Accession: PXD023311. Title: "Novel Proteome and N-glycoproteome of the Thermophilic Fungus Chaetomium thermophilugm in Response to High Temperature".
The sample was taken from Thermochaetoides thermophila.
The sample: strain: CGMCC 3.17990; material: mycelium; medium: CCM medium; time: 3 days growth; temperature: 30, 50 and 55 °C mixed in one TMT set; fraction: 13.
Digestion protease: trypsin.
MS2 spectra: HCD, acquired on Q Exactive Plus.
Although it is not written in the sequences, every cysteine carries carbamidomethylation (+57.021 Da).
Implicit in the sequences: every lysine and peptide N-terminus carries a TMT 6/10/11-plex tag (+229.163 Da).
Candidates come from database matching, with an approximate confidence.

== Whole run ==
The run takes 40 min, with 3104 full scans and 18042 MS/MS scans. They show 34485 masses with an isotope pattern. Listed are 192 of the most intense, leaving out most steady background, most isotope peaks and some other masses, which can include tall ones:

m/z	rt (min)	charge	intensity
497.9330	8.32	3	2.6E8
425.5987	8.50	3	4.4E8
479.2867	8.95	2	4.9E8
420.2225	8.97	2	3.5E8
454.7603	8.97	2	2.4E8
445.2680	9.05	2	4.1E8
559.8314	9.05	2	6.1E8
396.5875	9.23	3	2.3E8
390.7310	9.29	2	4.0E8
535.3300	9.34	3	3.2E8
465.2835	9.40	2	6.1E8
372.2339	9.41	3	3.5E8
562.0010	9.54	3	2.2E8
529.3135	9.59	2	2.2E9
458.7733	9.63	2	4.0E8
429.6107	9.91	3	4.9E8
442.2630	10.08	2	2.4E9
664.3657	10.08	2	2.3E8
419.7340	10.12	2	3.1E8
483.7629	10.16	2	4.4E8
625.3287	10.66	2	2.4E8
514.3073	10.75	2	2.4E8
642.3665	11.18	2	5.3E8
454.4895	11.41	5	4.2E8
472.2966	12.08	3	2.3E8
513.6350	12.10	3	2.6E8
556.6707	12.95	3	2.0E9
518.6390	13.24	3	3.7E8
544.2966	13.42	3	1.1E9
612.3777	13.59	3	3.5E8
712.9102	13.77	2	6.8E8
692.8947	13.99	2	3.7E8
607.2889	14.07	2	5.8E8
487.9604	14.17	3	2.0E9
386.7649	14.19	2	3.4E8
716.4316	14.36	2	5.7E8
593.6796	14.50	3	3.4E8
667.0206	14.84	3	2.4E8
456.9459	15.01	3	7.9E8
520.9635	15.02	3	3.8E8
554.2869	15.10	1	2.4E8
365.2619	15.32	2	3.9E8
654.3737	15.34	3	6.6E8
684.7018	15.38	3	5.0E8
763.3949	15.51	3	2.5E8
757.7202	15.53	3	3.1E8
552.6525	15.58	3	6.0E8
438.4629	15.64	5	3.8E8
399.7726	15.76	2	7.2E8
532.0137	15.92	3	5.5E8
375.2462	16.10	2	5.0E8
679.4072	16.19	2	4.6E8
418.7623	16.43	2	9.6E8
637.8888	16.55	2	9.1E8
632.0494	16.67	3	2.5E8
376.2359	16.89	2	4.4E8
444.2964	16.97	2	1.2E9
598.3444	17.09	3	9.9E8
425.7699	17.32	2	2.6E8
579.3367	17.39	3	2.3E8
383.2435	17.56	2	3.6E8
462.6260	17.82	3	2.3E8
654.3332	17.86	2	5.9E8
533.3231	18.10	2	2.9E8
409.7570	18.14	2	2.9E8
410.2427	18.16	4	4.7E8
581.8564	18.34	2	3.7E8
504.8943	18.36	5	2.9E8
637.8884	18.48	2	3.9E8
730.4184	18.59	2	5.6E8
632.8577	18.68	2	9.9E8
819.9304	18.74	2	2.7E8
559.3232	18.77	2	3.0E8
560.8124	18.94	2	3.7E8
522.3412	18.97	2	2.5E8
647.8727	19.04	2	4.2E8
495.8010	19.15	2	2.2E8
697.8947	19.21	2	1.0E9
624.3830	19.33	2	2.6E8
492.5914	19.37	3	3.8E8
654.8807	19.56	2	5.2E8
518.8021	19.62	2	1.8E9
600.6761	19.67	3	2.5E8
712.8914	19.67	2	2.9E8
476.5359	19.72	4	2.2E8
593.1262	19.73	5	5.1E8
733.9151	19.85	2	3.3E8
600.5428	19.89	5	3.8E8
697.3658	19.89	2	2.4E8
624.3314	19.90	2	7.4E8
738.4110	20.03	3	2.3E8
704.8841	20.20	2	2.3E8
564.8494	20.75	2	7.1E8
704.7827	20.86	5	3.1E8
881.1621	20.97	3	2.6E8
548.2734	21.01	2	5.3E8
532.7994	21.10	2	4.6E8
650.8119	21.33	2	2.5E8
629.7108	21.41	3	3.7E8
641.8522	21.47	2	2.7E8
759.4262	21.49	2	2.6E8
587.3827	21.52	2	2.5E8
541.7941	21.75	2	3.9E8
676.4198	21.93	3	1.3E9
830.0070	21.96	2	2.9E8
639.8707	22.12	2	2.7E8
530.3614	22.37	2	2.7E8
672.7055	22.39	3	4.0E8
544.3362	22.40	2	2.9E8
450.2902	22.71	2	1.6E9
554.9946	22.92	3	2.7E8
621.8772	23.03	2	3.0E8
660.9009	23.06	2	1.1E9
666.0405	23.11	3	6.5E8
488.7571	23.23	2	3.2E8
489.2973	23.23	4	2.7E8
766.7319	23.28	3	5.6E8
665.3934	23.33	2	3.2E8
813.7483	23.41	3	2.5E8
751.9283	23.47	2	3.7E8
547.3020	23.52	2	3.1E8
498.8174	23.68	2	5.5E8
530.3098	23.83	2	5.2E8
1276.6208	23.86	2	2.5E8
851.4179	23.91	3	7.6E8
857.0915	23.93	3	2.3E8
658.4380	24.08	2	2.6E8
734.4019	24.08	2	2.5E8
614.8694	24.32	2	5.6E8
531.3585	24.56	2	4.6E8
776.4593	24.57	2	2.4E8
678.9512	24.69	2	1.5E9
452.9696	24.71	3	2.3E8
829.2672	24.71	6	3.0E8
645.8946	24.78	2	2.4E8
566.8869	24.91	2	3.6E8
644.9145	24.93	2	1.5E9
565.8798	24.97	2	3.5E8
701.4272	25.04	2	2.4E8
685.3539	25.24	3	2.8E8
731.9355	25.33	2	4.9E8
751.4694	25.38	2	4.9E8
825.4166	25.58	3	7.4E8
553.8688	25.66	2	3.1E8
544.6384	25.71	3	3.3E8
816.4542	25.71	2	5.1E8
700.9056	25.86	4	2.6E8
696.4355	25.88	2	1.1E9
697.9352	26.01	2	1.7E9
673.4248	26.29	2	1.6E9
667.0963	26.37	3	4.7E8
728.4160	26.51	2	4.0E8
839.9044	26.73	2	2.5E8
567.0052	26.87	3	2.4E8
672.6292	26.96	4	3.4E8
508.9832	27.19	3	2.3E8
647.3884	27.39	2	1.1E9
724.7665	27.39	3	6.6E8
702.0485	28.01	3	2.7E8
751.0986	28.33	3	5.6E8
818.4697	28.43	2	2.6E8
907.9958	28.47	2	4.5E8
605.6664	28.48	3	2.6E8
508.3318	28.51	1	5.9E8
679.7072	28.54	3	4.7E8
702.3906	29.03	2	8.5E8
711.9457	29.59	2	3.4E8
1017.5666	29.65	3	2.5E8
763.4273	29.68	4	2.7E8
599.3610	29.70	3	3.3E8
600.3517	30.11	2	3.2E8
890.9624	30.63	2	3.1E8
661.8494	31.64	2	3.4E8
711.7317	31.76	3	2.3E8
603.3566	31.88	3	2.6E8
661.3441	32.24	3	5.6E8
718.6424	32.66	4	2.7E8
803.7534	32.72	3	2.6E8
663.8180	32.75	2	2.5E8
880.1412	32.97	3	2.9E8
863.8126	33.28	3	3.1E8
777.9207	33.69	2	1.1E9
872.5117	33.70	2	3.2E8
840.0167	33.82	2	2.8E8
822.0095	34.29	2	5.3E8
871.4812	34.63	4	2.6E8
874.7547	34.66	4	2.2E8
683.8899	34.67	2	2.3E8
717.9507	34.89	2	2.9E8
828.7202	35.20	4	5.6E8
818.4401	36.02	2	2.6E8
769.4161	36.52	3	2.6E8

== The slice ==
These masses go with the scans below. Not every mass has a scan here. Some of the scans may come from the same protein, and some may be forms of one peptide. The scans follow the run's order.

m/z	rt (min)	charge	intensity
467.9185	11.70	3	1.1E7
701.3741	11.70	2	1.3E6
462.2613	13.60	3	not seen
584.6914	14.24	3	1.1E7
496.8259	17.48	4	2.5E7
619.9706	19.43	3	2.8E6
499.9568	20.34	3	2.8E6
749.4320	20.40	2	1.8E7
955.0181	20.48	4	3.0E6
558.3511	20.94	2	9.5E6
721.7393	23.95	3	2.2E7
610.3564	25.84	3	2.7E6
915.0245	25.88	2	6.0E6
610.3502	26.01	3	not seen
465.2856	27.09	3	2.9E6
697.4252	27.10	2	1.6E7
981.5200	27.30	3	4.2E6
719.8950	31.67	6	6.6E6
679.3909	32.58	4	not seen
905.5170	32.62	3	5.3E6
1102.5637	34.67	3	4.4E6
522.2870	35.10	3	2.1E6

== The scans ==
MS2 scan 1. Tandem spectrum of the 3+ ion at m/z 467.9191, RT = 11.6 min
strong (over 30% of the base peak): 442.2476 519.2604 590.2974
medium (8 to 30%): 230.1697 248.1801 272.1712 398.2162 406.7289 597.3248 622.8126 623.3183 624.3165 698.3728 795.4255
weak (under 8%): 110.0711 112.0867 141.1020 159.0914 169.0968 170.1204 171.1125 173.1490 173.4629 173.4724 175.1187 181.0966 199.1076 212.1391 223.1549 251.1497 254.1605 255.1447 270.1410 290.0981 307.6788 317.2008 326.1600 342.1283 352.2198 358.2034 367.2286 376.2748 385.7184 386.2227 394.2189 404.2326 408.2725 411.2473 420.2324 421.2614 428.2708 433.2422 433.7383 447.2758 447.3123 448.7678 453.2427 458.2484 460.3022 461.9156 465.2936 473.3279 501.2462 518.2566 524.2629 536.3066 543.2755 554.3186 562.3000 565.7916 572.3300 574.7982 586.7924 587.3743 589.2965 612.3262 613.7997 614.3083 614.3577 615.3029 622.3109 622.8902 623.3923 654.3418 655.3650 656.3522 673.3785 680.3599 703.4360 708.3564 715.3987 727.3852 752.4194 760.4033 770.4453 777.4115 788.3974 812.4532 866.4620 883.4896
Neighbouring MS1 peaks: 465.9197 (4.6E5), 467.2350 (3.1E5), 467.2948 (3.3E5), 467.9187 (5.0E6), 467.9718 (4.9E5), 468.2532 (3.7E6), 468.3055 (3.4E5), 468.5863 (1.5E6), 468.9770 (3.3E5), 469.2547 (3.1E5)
Best candidate: SSDAPTWRPR, almost certain
Peaks accounted for:
- Imm-R-NH3, 112.0867
- internal AP-CO, 141.1020
- Imm-W, 159.0914
- internal AP, 169.0968
- internal PT-CO, 171.1125
- y1+, 175.1187
- internal PT-H2O, 181.0966
- internal PT, 199.1076
- cleaved tag, 230.1697
- y2-H2O+, 254.1605
- y2-NH3+, 255.1447
- y2+, 272.1712
- y4++, 307.6788
- b1+, 317.2008
- y5++, 358.2034
- b2-H2O+, 386.2227
- y6-NH3++, 398.2162
- b2+, 404.2326
- y6++, 406.7289
- y3-NH3+, 411.2473
- y3+, 428.2708
- y7-H2O++, 433.2422
- y7-NH3++, 433.7383
- y7++, 442.2476
- prec-H2O+++, 461.9156
- b3-H2O+, 501.2462
- b3+, 519.2604
- y9++, 543.2755
- a4+, 562.3000
- b8++, 565.7916
- b4+, 590.2974
- y4-NH3+, 597.3248
- y5-NH3+, 698.3728
- y5+, 715.3987
- a6+, 760.4033
- b6+, 788.3974
- y6-NH3+, 795.4255
- y6+, 812.4532
- y7-NH3+, 866.4620
- y7+, 883.4896

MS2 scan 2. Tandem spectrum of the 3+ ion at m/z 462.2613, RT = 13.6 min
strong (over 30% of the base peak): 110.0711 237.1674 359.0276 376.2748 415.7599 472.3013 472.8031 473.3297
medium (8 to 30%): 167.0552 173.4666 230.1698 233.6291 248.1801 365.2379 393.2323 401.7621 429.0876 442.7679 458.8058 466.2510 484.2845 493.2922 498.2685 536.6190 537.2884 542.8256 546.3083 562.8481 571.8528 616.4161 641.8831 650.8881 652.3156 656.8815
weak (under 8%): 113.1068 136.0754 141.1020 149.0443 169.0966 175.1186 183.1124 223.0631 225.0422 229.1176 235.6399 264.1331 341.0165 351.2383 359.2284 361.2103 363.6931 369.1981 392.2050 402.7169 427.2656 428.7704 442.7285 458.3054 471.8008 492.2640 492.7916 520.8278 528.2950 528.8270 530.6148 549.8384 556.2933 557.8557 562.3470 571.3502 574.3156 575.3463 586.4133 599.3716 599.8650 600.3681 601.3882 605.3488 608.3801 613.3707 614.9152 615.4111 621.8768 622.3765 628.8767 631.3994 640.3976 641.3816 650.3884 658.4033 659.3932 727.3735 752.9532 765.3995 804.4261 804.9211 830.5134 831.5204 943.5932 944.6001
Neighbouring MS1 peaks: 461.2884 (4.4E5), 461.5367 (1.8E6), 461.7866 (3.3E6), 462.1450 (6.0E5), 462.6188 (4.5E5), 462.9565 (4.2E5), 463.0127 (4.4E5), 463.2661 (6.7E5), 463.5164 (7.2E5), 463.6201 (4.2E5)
Best candidate: MHLDGEPK, almost certain
Peaks accounted for:
- Imm-H, 110.0711
- cleaved tag, 230.1698
- y2++, 237.1674
- b1+, 361.2103
- b4++, 363.6931
- y1+, 376.2748
- b5++, 392.2050
- y2+, 473.3297
- b2+, 498.2685
- y4-H2O+, 641.3816
- y4+, 659.3932

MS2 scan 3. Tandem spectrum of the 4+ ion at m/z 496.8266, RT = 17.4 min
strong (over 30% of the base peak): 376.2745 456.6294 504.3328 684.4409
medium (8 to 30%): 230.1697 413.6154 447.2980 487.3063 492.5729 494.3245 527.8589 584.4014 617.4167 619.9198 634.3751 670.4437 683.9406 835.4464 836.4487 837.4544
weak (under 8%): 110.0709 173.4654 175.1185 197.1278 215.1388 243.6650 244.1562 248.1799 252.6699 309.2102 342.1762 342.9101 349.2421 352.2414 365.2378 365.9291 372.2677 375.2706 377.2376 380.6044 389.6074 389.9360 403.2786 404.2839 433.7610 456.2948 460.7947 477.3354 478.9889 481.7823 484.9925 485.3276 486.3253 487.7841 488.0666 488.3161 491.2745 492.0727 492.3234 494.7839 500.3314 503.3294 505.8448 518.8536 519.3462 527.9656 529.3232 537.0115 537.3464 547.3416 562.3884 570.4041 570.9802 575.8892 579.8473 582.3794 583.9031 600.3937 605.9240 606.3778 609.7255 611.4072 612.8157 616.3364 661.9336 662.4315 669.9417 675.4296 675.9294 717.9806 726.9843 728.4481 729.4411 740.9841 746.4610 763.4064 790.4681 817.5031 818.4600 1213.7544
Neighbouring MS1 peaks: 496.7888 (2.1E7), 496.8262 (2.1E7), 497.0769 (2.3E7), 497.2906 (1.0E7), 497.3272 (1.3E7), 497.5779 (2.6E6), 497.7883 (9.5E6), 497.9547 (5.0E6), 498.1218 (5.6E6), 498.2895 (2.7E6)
Best candidate: RKPLTLAEIQK, almost certain
Peaks accounted for:
- internal LT-H2O, 197.1278
- internal LT, 215.1388
- cleaved tag, 230.1697
- y2-NH3++, 244.1562
- y2++, 252.6699
- y3++, 309.2102
- b5+++, 352.2414
- b2++, 372.2677
- y1+, 376.2745
- b6+++, 389.9360
- b7+++, 413.6154
- b8+++, 456.6294
- b4++, 477.3354
- y2-H2O+, 486.3253
- y2-NH3+, 487.3063
- prec-H2O++++, 492.3234
- prec-NH3++++, 492.5729
- b9+++, 494.3245
- y2+, 504.3328
- b5-H2O++, 518.8536
- b5-NH3++, 519.3462
- b5++, 527.8589
- b10+++, 537.0115
- b10+++ isotope, 537.3464
- b6-NH3++, 575.8892
- b6++, 584.4014
- y3-NH3+, 600.3937
- b7-NH3++, 611.4072
- y3+, 617.4167
- b7++, 619.9198
- b8-H2O++, 675.4296
- b8-NH3++, 675.9294
- b8++, 684.4409
- y4-H2O+, 728.4481
- b9++, 740.9841
- y4+, 746.4610
- y5+, 817.5031
Probably mixed in: FGLSPSR [z=2] - y1+ 175.1185, b3+ 547.3416, y6+ 616.3364, b4+ 634.3751, b6+ 818.4600

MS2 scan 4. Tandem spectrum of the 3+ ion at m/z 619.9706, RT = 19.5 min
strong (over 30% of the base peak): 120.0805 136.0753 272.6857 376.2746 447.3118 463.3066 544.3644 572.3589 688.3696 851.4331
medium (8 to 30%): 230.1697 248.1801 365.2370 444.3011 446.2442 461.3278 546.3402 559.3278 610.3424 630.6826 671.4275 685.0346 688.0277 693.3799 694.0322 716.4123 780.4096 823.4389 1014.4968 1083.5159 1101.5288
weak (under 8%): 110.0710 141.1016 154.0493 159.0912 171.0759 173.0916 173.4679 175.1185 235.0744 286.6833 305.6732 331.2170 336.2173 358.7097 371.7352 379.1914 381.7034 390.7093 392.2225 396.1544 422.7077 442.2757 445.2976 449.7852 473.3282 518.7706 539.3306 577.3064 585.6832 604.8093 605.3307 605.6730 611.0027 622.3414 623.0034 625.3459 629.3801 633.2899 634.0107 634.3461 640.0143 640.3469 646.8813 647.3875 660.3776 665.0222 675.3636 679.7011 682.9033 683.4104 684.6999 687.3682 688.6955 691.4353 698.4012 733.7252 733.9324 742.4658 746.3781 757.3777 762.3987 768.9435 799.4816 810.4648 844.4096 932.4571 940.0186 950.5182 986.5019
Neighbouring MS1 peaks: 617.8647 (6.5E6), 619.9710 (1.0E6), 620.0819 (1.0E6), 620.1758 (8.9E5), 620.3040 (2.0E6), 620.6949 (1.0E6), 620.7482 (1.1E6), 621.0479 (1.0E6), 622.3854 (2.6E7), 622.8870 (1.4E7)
Best candidate: SELEYYSM(ox)M(ox)SK, almost certain
Peaks accounted for:
- Imm-Y, 136.0753
- cleaved tag, 230.1697
- y3++, 305.6732
- y1+, 376.2746
- y4++, 379.1914
- y5-CH4SO++, 390.7093
- y5++, 422.7077
- y2-H2O+, 445.2976
- b2+, 446.2442
- y2+, 463.3066
- y3-CH4SO+, 546.3402
- b3+, 559.3278
- y3+, 610.3424
- a4+, 660.3776
- b4+, 688.3696
- y4-CH4SO+, 693.3799
- y4+, 757.3777
- y5-CH4SO+, 780.4096
- a5+, 823.4389
- y5+, 844.4096
- b5+, 851.4331
- a6+, 986.5019
- b6+, 1014.4968
- b7-H2O+, 1083.5159
- b7+, 1101.5288

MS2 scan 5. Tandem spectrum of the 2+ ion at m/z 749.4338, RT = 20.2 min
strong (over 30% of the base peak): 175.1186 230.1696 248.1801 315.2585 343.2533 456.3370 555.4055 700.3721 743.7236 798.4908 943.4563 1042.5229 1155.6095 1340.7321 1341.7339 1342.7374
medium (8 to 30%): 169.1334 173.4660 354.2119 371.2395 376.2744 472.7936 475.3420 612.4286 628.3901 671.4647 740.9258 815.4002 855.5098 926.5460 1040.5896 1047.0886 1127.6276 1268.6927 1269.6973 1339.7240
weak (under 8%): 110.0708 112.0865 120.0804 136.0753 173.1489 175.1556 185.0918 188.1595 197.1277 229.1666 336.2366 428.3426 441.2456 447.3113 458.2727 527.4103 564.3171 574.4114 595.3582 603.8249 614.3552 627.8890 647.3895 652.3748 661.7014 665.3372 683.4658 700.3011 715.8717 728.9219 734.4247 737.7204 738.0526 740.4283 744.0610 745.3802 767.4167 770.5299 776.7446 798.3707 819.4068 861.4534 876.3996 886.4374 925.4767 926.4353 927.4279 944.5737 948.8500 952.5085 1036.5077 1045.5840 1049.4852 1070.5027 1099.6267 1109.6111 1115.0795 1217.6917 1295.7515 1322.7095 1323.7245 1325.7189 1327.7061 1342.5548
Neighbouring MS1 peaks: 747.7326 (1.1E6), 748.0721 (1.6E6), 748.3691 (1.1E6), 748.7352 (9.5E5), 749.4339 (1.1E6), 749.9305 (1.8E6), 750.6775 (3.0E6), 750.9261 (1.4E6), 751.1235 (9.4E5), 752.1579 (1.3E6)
Best candidate: LLVGADGANSPVR, almost certain
Peaks accounted for:
- Imm-R-NH3, 112.0865
- internal PV-CO, 169.1334
- y1+, 175.1186
- internal SP, 185.0918
- internal PV, 197.1277
- cleaved tag, 230.1696
- a1+, 315.2585
- b1+, 343.2533
- y3-NH3+, 354.2119
- y3+, 371.2395
- a2+, 428.3426
- y4-NH3+, 441.2456
- b2+, 456.3370
- y4+, 458.2727
- a3+, 527.4103
- b3+, 555.4055
- b4+, 612.4286
- b5+, 683.4658
- y7+, 700.3721
- prec-H2O++, 740.4283
- prec-NH3++, 740.9258
- y8-NH3+, 798.3707
- b6+, 798.4908
- y8+, 815.4002
- b7+, 855.5098
- y9+, 886.4374
- y10-NH3+, 926.4353
- b8+, 926.5460
- y10+, 943.4563
- b9+, 1040.5896
- y11+, 1042.5229
- a10+, 1099.6267
- b10-H2O+, 1109.6111
- b10+, 1127.6276
- y12+, 1155.6095

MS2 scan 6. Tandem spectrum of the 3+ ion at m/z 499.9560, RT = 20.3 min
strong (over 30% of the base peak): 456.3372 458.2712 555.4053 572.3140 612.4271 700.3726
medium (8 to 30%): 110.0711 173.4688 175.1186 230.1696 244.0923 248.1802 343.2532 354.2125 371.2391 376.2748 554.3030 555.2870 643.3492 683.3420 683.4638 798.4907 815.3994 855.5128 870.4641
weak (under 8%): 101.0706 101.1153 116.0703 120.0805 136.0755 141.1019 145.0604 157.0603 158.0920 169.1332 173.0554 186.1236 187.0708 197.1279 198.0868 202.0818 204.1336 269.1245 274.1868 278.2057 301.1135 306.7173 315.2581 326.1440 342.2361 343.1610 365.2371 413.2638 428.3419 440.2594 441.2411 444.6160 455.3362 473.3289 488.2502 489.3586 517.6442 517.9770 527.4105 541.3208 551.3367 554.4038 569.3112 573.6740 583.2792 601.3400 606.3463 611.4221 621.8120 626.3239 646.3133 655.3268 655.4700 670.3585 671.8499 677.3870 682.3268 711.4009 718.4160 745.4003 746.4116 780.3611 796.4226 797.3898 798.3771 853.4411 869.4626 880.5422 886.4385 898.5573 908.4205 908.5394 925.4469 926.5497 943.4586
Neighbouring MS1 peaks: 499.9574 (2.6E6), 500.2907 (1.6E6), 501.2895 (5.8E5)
Same neutral mass as scan 5, in a different charge state and at about the same time. Shared peaks include scan 5's b8+, y1+, y3+, y4+, y7+, y8+, y9+ and y10+.
Best candidate: LLVGADGANSPVR, almost certain
Peaks accounted for:
- internal DG-CO, 145.0604
- y1-NH3+, 158.0920
- internal PV-CO, 169.1332
- internal DG, 173.0554
- y1+, 175.1186
- y3++, 186.1236
- internal AD, 187.0708
- internal PV, 197.1279
- internal NS, 202.0818
- cleaved tag, 230.1696
- internal GAD, 244.0923
- y2+, 274.1868
- internal GADG, 301.1135
- a1+, 315.2581
- internal VGAD, 343.1610
- b1+, 343.2532
- y3-NH3+, 354.2125
- y3+, 371.2391
- a2+, 428.3419
- y4-H2O+, 440.2594
- y4-NH3+, 441.2411
- b2+, 456.3372
- y4+, 458.2712
- a3+, 527.4105
- y5-H2O+, 554.3030
- y5-NH3+, 555.2870
- b3+, 555.4053
- y5+, 572.3140
- b4+, 612.4271
- y6-NH3+, 626.3239
- y6+, 643.3492
- a5+, 655.4700
- y7-NH3+, 683.3420
- b5+, 683.4638
- y7+, 700.3726
- y8-H2O+, 797.3898
- y8-NH3+, 798.3771
- b6+, 798.4907
- y8+, 815.3994
- b7+, 855.5128
- y9+, 886.4385
- a8+, 898.5573
- b8-H2O+, 908.5394
- y10-H2O+, 925.4469
- b8+, 926.5497
- y10+, 943.4586

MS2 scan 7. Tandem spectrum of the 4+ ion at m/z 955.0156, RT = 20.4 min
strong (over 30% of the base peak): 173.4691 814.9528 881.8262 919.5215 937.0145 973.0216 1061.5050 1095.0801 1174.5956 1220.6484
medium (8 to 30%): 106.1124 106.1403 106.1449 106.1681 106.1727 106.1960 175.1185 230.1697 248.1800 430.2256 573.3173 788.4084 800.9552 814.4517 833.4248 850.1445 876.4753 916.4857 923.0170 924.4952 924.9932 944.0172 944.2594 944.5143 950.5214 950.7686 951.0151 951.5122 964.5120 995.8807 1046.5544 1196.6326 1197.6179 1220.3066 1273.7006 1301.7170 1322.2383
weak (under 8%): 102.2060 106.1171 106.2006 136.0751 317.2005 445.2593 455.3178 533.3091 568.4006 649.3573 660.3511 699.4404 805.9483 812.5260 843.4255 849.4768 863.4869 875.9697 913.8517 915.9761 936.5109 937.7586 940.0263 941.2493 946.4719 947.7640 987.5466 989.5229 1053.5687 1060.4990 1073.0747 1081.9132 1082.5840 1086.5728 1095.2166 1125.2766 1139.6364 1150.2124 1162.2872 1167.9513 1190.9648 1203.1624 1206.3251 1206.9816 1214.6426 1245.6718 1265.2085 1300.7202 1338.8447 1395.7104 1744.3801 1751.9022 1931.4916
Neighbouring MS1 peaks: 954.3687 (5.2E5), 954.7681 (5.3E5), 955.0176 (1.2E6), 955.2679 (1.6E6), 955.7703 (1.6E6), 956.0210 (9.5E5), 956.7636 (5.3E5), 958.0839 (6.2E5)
Best candidate: SQQSQASDLPKPFPPPIQPTPQRPASNFAAR, almost certain
Peaks accounted for:
- y1+, 175.1185
- cleaved tag, 230.1697
- b1+, 317.2005
- b2+, 445.2593
- internal PK, 455.3178
- internal PPPIQ, 533.3091
- internal LPK, 568.4006
- b3+, 573.3173
- b4+, 660.3511
- internal PKPF, 699.4404
- b5+, 788.4084
- b11-H2O++, 805.9483
- b11++, 814.9528
- y8+, 833.4248
- y21+++, 849.4768
- b12++, 863.4869
- y16++, 875.9697
- y16++ isotope, 876.4753
- y22+++, 881.8262
- y17-NH3++, 915.9761
- y17-NH3++ isotope, 916.4857
- y23+++, 919.5215
- y17++, 924.4952
- y17++ isotope, 924.9932
- b13++, 937.0145
- b7+, 946.4719
- prec-H2O++++, 950.5214
- prec-NH3++++, 950.7686
- prec-NH3++++ isotope, 951.0151
- y18-NH3++, 964.5120
- y18++, 973.0216
- y9+, 989.5229
- y19++, 1046.5544
- b8+, 1061.5050
- b16++, 1082.5840
- y20-NH3++, 1086.5728
- y20++, 1095.0801
- b9+, 1174.5956
- y11-H2O+, 1196.6326
- y11-NH3+, 1197.6179
- b18++, 1203.1624
- y11+, 1214.6426
- y21-NH3++, 1265.2085
- y21++, 1273.7006
- y22++, 1322.2383
- y13-NH3+, 1395.7104

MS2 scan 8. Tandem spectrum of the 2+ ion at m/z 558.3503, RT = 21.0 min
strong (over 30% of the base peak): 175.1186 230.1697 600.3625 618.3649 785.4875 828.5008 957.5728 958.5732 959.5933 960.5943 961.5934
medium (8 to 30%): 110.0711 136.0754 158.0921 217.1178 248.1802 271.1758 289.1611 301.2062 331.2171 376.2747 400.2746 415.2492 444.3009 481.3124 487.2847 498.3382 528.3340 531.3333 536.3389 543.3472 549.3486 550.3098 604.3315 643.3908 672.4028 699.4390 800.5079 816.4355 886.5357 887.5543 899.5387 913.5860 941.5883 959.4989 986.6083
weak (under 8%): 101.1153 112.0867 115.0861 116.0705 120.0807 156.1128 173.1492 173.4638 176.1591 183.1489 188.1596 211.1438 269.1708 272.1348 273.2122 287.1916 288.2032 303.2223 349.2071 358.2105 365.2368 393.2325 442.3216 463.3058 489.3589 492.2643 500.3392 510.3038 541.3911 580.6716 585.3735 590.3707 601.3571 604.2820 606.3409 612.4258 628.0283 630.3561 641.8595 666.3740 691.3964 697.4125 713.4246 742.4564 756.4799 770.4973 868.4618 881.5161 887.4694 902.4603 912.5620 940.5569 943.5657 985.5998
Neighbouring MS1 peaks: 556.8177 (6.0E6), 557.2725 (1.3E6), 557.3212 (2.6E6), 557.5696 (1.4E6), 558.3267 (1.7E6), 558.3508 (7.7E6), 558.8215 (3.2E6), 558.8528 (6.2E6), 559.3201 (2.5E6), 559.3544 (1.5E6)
Best candidate: TLSSPLLR, almost certain
Peaks accounted for:
- Imm-R-NH3, 112.0867
- y1-NH3+, 158.0921
- y1+, 175.1186
- cleaved tag, 230.1697
- y2-NH3+, 271.1758
- y2+, 288.2032
- a1+, 303.2223
- b1+, 331.2171
- b2+, 444.3009
- y4-NH3+, 481.3124
- y4+, 498.3382
- b3+, 531.3333
- prec-H2O++, 549.3486
- y5+, 585.3735
- a4+, 590.3707
- b4+, 618.3649
- y6+, 672.4028
- b5-H2O+, 697.4125
- y7+, 785.4875
- a6+, 800.5079
- b6+, 828.5008
- a7+, 913.5860
- b7+, 941.5883

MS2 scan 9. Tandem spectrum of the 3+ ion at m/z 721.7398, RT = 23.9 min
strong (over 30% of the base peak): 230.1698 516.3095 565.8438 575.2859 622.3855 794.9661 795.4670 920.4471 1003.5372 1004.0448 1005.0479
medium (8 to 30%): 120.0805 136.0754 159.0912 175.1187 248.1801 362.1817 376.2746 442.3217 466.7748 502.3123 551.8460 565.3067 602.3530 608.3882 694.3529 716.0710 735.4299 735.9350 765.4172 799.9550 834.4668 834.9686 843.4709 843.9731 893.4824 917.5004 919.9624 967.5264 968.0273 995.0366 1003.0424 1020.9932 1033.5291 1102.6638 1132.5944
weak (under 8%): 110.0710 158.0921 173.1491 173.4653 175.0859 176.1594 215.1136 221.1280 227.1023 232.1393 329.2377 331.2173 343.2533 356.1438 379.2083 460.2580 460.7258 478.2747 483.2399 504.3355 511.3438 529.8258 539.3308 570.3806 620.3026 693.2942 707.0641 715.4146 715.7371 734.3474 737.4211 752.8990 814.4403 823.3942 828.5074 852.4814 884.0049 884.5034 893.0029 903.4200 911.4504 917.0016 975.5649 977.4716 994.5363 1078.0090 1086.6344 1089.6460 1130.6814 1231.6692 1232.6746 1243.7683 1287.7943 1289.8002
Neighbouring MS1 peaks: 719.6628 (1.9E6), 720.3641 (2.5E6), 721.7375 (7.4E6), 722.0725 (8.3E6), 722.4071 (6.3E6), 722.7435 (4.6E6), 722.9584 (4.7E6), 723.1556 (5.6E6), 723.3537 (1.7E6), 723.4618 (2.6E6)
Best candidate: TEDKVVLPEESVFGR, almost certain
Peaks accounted for:
- Imm-F, 120.0805
- y1-NH3+, 158.0921
- y1+, 175.1187
- y2-NH3+, 215.1136
- internal PE, 227.1023
- cleaved tag, 230.1698
- y2+, 232.1393
- b1+, 331.2173
- internal PEE, 356.1438
- y3-NH3+, 362.1817
- y3+, 379.2083
- b2+, 460.2580
- y8++, 460.7258
- b4++, 466.7748
- y4+, 478.2747
- b5++, 516.3095
- y5+, 565.3067
- b6++, 565.8438
- b3+, 575.2859
- b7++, 622.3855
- y6+, 694.3529
- prec-H2O+++, 715.7371
- prec-NH3+++, 716.0710
- b9++, 735.4299
- b9++ isotope, 735.9350
- y12++, 794.9661
- y12++ isotope, 795.4670
- b10++, 799.9550
- y7+, 823.3942
- b11-H2O++, 834.4668
- b11-H2O++ isotope, 834.9686
- b11++, 843.4709
- y13-NH3++, 843.9731
- y13++, 852.4814
- b12-H2O++, 884.0049
- b12-H2O++ isotope, 884.5034
- b12++, 893.0029
- y8-NH3+, 903.4200
- y14++, 917.0016
- y14++ isotope, 917.5004
- y8+, 920.4471
- y9+, 1033.5291
- b6+, 1130.6814
- y10+, 1132.5944
- y11+, 1231.6692
- y11+ isotope, 1232.6746
- b7+, 1243.7683

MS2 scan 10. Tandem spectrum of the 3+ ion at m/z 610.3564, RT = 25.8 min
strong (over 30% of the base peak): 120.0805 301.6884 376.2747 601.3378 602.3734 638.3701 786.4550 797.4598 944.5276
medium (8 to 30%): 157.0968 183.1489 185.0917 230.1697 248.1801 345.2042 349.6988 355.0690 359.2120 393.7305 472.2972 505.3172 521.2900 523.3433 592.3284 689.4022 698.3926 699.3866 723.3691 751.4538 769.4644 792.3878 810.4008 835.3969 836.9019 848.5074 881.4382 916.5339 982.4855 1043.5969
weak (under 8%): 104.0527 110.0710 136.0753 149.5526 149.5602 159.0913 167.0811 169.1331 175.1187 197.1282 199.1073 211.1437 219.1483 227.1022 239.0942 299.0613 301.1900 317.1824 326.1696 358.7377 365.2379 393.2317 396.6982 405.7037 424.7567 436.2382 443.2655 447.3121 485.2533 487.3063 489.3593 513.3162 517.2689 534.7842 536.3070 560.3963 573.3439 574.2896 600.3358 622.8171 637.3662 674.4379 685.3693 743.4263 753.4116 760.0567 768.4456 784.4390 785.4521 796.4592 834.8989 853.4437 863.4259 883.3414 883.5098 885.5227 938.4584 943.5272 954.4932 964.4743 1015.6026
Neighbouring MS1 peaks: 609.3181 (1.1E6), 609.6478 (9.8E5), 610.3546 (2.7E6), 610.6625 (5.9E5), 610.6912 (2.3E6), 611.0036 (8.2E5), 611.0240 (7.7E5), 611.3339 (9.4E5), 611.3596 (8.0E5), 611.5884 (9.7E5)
Best candidate: EIEPVFVPSPEK, highly likely
Peaks accounted for:
- Imm-F, 120.0805
- internal PS-CO, 157.0968
- internal PS-H2O, 167.0811
- internal PV-CO, 169.1331
- internal PS, 185.0917
- internal PV, 197.1282
- internal EP-CO, 199.1073
- internal EP, 227.1022
- cleaved tag, 230.1697
- y3++, 301.6884
- internal EPV, 326.1696
- y4++, 345.2042
- b1+, 359.2120
- y1+, 376.2747
- y5++, 393.7305
- y6++, 443.2655
- b2+, 472.2972
- y2-H2O+, 487.3063
- y2+, 505.3172
- a3+, 573.3439
- b3+, 601.3378
- y3+, 602.3734
- y4+, 689.4022
- b4+, 698.3926
- y5-H2O+, 768.4456
- a5+, 769.4644
- y5+, 786.4550
- b5+, 797.4598
- y6+, 885.5227
- a6+, 916.5339
- b6+, 944.5276
- a7+, 1015.6026
- b7+, 1043.5969

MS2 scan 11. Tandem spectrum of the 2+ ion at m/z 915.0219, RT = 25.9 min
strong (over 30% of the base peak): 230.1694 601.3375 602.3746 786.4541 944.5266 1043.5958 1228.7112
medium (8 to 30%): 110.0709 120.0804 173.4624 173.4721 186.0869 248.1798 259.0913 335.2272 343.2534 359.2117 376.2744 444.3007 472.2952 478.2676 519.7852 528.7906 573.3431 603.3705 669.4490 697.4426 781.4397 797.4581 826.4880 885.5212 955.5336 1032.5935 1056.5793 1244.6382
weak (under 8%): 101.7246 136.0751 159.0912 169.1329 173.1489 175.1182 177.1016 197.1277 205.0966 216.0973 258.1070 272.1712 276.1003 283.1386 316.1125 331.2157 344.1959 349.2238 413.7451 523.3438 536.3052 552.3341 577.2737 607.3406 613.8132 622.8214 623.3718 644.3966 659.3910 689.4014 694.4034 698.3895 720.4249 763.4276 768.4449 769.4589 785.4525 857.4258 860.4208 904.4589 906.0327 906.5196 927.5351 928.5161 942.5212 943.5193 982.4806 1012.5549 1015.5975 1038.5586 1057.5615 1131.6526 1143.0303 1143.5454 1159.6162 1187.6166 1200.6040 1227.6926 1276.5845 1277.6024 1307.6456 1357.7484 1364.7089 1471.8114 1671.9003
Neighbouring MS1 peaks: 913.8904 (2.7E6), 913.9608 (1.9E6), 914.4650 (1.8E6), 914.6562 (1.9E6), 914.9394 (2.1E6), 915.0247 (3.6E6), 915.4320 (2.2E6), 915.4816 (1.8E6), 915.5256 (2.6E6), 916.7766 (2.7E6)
Same neutral mass as scan 10, in a different charge state and at about the same time. Shared peaks include that scan's b5+, b6+, b7+, y1+, y3+, y4+, y5+ and y6+.
Best candidate: EIEPVFVPSPEK, almost certain
Peaks accounted for:
- Imm-F, 120.0804
- internal PV-CO, 169.1329
- internal PV, 197.1277
- cleaved tag, 230.1694
- a1+, 331.2157
- internal PVF, 344.1959
- b1+, 359.2117
- y1+, 376.2744
- a2+, 444.3007
- b2+, 472.2952
- a3+, 573.3431
- b3+, 601.3375
- y3+, 602.3746
- y4+, 689.4014
- b4+, 698.3895
- y5-H2O+, 768.4449
- a5+, 769.4589
- y5+, 786.4541
- b5+, 797.4581
- y6+, 885.5212
- b6+, 944.5266
- a7+, 1015.5975
- y7+, 1032.5935
- b7+, 1043.5958
- y8+, 1131.6526
- y9+, 1228.7112
- y10+, 1357.7484

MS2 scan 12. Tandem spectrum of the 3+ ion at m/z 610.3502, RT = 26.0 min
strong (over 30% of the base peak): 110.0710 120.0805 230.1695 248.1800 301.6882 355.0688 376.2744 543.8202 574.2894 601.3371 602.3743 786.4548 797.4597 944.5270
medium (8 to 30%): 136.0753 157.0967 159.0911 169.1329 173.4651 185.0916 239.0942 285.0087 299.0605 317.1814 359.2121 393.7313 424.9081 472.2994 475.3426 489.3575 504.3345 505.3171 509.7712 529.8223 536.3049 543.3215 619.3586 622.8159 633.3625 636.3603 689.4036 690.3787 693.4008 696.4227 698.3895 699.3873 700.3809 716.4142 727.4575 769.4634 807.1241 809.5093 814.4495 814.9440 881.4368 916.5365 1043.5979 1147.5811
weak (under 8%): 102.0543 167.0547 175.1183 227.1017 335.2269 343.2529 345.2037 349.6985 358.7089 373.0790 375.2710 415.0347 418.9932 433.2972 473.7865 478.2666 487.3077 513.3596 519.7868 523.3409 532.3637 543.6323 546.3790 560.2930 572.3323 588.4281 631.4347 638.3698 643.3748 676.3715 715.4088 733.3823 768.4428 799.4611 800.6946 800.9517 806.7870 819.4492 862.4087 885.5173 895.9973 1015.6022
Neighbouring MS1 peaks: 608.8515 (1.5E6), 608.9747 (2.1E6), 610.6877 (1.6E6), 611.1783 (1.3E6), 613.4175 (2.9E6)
The same neutral mass as scan 11, in a different charge state and at about the same time. Shared peaks include scan 11's b5+, b6+, b7+, y1+, y3+, y4+, y5+ and y6+.
Best candidate: EIEPVFVPSPEK, almost certain
Peaks accounted for:
- Imm-E, 102.0543
- Imm-F, 120.0805
- internal PS-CO, 157.0967
- internal PS, 185.0916
- internal EP, 227.1017
- cleaved tag, 230.1695
- y3++, 301.6882
- y4++, 345.2037
- b1+, 359.2121
- y1+, 376.2744
- y5++, 393.7313
- b2+, 472.2994
- y2-H2O+, 487.3077
- y2+, 505.3171
- b3+, 601.3371
- y3+, 602.3743
- y4+, 689.4036
- b4+, 698.3895
- y5-H2O+, 768.4428
- a5+, 769.4634
- y5+, 786.4548
- b5+, 797.4597
- y6+, 885.5173
- a6+, 916.5365
- b6+, 944.5270
- a7+, 1015.6022
- b7+, 1043.5979

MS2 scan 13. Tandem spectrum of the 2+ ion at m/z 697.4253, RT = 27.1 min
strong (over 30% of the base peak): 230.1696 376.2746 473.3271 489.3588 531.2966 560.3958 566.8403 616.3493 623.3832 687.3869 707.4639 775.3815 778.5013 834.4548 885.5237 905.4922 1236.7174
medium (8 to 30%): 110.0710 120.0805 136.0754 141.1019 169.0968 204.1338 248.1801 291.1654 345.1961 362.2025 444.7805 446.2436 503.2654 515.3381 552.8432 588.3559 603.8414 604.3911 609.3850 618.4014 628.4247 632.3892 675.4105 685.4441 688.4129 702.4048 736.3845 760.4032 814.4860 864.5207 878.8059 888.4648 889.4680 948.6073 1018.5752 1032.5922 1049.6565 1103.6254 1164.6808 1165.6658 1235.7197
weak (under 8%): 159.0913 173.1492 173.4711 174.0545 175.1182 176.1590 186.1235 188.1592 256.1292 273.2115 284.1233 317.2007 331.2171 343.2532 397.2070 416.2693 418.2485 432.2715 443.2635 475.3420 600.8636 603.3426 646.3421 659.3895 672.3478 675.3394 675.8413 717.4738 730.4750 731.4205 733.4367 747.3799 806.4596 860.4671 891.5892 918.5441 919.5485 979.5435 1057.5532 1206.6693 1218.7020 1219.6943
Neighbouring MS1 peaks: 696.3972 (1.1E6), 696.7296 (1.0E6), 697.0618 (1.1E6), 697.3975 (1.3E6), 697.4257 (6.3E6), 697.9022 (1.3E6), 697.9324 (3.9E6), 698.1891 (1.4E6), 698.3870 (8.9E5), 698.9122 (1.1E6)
Best candidate: DTGLAFALK, almost certain
Peaks accounted for:
- Imm-F, 120.0805
- cleaved tag, 230.1696
- a1+, 317.2007
- b1+, 345.1961
- y1+, 376.2746
- a2+, 418.2485
- b2+, 446.2436
- y2+, 489.3588
- b3+, 503.2654
- y3+, 560.3958
- a4+, 588.3559
- b4+, 616.3493
- a5+, 659.3895
- b5+, 687.3869
- y4+, 707.4639
- y5+, 778.5013
- a6+, 806.4596
- b6+, 834.4548
- y6+, 891.5892
- b7+, 905.4922
- y7+, 948.6073
- b8+, 1018.5752
- y8+, 1049.6565

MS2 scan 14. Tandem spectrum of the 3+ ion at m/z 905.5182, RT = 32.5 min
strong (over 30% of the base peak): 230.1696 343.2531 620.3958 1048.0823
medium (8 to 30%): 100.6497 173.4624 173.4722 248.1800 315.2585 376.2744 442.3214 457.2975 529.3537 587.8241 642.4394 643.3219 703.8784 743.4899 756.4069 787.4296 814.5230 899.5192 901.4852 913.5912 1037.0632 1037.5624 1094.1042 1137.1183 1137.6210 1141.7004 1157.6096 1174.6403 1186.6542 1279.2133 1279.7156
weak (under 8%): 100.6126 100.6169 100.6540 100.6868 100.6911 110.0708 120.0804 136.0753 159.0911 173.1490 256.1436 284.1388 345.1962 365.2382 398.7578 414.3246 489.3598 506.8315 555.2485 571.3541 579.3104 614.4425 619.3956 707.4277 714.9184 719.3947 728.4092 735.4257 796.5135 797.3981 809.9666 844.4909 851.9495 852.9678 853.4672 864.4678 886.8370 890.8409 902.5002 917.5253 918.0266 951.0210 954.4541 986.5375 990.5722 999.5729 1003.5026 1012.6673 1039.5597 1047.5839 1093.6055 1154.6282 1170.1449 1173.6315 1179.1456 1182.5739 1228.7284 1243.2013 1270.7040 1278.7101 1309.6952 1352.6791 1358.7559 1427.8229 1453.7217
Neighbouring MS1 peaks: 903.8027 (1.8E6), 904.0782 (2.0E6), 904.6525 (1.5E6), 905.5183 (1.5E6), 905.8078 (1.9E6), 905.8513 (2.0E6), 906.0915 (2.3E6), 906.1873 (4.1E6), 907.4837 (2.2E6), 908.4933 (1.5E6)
Best candidate: LVSITAVVESQALPGREDPFK, almost certain
Peaks accounted for:
- Imm-F, 120.0804
- cleaved tag, 230.1696
- a1+, 315.2585
- b1+, 343.2531
- y1+, 376.2744
- a2+, 414.3246
- b2+, 442.3214
- b3+, 529.3537
- internal PGRED, 555.2485
- y8-NH3++, 579.3104
- y8++, 587.8241
- a4+, 614.4425
- y3+, 620.3958
- b4+, 642.4394
- y4+, 735.4257
- b5+, 743.4899
- y12++, 787.4296
- b6-H2O+, 796.5135
- b6+, 814.5230
- y13++, 851.9495
- y5+, 864.4678
- prec-H2O+++, 899.5192
- y14++, 901.4852
- b7+, 913.5912
- b16-NH3++, 917.5253
- b16-NH3++ isotope, 918.0266
- y15++, 951.0210
- y16++, 986.5375
- b17++, 990.5722
- b8+, 1012.6673
- y17++, 1037.0632
- y17++ isotope, 1037.5624
- b18-NH3++, 1039.5597
- b18++, 1048.0823
- y18++, 1093.6055
- y18++ isotope, 1094.1042
- y19++, 1137.1183
- y19++ isotope, 1137.6210
- b9+, 1141.7004
- y8-NH3+, 1157.6096
- b20++, 1170.1449
- y8+, 1174.6403
- y20++, 1186.6542
- b10+, 1228.7284
- y9-NH3+, 1270.7040
- y10+, 1358.7559
- b12+, 1427.8229

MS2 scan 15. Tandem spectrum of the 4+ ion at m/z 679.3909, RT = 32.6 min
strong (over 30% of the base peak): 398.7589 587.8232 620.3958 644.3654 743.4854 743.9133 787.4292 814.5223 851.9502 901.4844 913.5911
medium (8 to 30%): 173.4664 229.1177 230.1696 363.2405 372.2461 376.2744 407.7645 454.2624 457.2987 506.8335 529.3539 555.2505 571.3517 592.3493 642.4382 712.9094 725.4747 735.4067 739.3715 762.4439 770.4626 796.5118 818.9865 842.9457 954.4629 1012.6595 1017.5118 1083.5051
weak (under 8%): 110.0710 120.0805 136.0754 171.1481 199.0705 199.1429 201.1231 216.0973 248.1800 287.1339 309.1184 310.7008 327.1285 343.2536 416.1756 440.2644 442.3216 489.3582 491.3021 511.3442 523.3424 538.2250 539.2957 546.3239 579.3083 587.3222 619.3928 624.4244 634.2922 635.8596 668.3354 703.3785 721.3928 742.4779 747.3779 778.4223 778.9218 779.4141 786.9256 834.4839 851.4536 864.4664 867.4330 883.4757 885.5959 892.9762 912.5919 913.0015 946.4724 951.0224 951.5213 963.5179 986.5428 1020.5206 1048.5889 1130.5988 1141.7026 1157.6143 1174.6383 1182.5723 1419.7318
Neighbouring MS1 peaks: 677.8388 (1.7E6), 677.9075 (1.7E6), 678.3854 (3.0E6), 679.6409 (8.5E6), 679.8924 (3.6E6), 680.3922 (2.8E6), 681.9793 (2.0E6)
The same neutral mass as scan 14, at another charge and at about the same time. Recurring here: that scan's y5+, y8+, y8++, y12++, y13++, y14++, y15++ and y16++.
Best candidate: LVSITAVVESQALPGREDPFK, almost certain
Peaks accounted for:
- Imm-F, 120.0805
- internal VV-CO, 171.1481
- internal VV, 199.1429
- internal SI, 201.1231
- internal SQ, 216.0973
- internal VE, 229.1177
- cleaved tag, 230.1696
- internal SQA, 287.1339
- y3++, 310.7008
- b1+, 343.2536
- y1+, 376.2744
- internal ESQA, 416.1756
- b2+, 442.3216
- b3-H2O+, 511.3442
- y2+, 523.3424
- b3+, 529.3539
- y7++, 539.2957
- internal PGRED, 555.2505
- y8-NH3++, 579.3083
- y8++, 587.8232
- y3+, 620.3958
- b4-H2O+, 624.4244
- b4+, 642.4382
- y9++, 644.3654
- b5-H2O+, 725.4747
- y11-NH3++, 735.4067
- b5+, 743.4854
- y11++, 743.9133
- y12-H2O++, 778.4223
- y12-NH3++, 778.9218
- y12++, 787.4292
- b6-H2O+, 796.5118
- b6+, 814.5223
- y13-H2O++, 842.9457
- y13++, 851.9502
- y5+, 864.4664
- a7+, 885.5959
- y14-NH3++, 892.9762
- y14++, 901.4844
- b7+, 913.5911
- y15++, 951.0224
- y15++ isotope, 951.5213
- y16++, 986.5428
- b8+, 1012.6595
- b9+, 1141.7026
- y8-NH3+, 1157.6143
- y8+, 1174.6383

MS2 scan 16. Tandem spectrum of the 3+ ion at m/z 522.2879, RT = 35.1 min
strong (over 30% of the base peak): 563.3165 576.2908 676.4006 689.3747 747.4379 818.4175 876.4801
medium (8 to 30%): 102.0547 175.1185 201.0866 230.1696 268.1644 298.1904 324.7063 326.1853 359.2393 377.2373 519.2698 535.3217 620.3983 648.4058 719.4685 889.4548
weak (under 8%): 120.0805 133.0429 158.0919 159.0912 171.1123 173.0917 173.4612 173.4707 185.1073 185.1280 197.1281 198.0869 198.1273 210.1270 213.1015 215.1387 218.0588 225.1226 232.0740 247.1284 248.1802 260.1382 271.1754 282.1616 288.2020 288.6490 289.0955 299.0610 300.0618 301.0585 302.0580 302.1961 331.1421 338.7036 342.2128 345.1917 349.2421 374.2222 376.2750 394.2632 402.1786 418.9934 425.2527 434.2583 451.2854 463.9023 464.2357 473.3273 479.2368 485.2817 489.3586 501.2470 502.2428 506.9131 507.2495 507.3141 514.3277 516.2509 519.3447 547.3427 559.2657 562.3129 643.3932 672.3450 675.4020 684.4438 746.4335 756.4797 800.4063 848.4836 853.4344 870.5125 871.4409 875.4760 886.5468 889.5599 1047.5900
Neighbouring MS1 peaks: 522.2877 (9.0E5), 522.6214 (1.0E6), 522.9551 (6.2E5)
Best candidate: FWIAELGCALR, almost certain
Peaks accounted for:
- Imm-E, 102.0547
- Imm-F, 120.0805
- Imm-C(cam), 133.0429
- y1-NH3+, 158.0919
- Imm-W, 159.0912
- internal LG, 171.1123
- internal AE-CO, 173.0917
- y1+, 175.1185
- internal IA, 185.1280
- internal AE, 201.0866
- internal GC, 218.0588
- cleaved tag, 230.1696
- internal CA, 232.0740
- y4++, 260.1382
- y2-NH3+, 271.1754
- y2+, 288.2020
- y5++, 288.6490
- internal GCA, 289.0955
- internal LGC, 331.1421
- y3-NH3+, 342.2128
- y6++, 345.1917
- a1+, 349.2421
- y3+, 359.2393
- b1+, 377.2373
- internal LGCA, 402.1786
- y4-NH3+, 502.2428
- y4+, 519.2698
- a2+, 535.3217
- y5-NH3+, 559.2657
- b2+, 563.3165
- y5+, 576.2908
- a3+, 648.4058
- y6-NH3+, 672.3450
- b3+, 676.4006
- y6+, 689.3747
- b4+, 747.4379
- y7-H2O+, 800.4063
- y7+, 818.4175
- a5+, 848.4836
- y8-H2O+, 871.4409
- b5+, 876.4801
- y8+, 889.4548

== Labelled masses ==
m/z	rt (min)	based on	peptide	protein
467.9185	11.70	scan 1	SSDAPTWRPR	GYF domain-containing protein (G0SG34)
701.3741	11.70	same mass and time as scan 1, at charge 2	SSDAPTWRPR	GYF domain-containing protein (G0SG34)
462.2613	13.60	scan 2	MHLDGEPK	cprA
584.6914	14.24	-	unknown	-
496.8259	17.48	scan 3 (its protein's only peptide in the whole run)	RKPLTLAEIQK	AMMECR1 domain-containing protein (G0S2G9) (rests on one peptide)
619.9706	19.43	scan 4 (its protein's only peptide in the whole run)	SELEYYSM(ox)M(ox)SK	60S ribosomal protein l30-like protein (G0SEI0) (rests on one peptide)
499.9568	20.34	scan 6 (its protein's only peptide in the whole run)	LLVGADGANSPVR	Ubiquinone biosynthesis monooxygenase-like protein (G0SCG2) (rests on one peptide)
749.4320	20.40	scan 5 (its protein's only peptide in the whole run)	LLVGADGANSPVR	Ubiquinone biosynthesis monooxygenase-like protein (G0SCG2) (rests on one peptide)
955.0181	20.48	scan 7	SQQSQASDLPKPFPPPIQPTPQRPASNFAAR	GYF domain-containing protein (G0SG34)
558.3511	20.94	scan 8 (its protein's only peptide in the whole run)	TLSSPLLR	Putative Co-chaperone protein (G0RZP1) (rests on one peptide)
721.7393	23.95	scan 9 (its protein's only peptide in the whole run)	TEDKVVLPEESVFGR	Lysine decarboxylase-like protein (G0S7I1) (rests on one peptide)
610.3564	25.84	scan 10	EIEPVFVPSPEK	Protein kinase domain-containing protein (G0SA79)
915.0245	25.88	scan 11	EIEPVFVPSPEK	Protein kinase domain-containing protein (G0SA79)
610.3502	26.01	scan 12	EIEPVFVPSPEK	Protein kinase domain-containing protein (G0SA79)
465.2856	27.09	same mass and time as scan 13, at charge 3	DTGLAFALK	Protein kinase domain-containing protein (G0SA79)
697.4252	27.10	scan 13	DTGLAFALK	Protein kinase domain-containing protein (G0SA79)
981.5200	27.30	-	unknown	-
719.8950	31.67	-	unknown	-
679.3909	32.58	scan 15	LVSITAVVESQALPGREDPFK	cprA
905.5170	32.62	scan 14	LVSITAVVESQALPGREDPFK	cprA
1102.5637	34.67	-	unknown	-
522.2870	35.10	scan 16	FWIAELGCALR	Protein kinase domain-containing protein (G0SA79)

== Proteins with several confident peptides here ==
- Scans 1 and 7: 2 peptides of GYF domain-containing protein (CTHT_0064880, G0SG34, Chaetomium thermophilum). These scans cover residues 380-389 and 1111-1141 of its 1505 residues.
- Scans 2, 14 and 15: 2 peptides of NADPH--cytochrome P450 reductase (cprA, G0S5R5, Chaetomium thermophilum). These scans cover residues 375-382 and 577-597 of its 806 residues.
- Scans 10, 11, 12, 13 and 16: 3 peptides of Protein kinase domain-containing protein (CTHT_0041300, G0SA79, Chaetomium thermophilum). These scans cover residues 41-49, 121-131 and 287-298 of its 582 residues.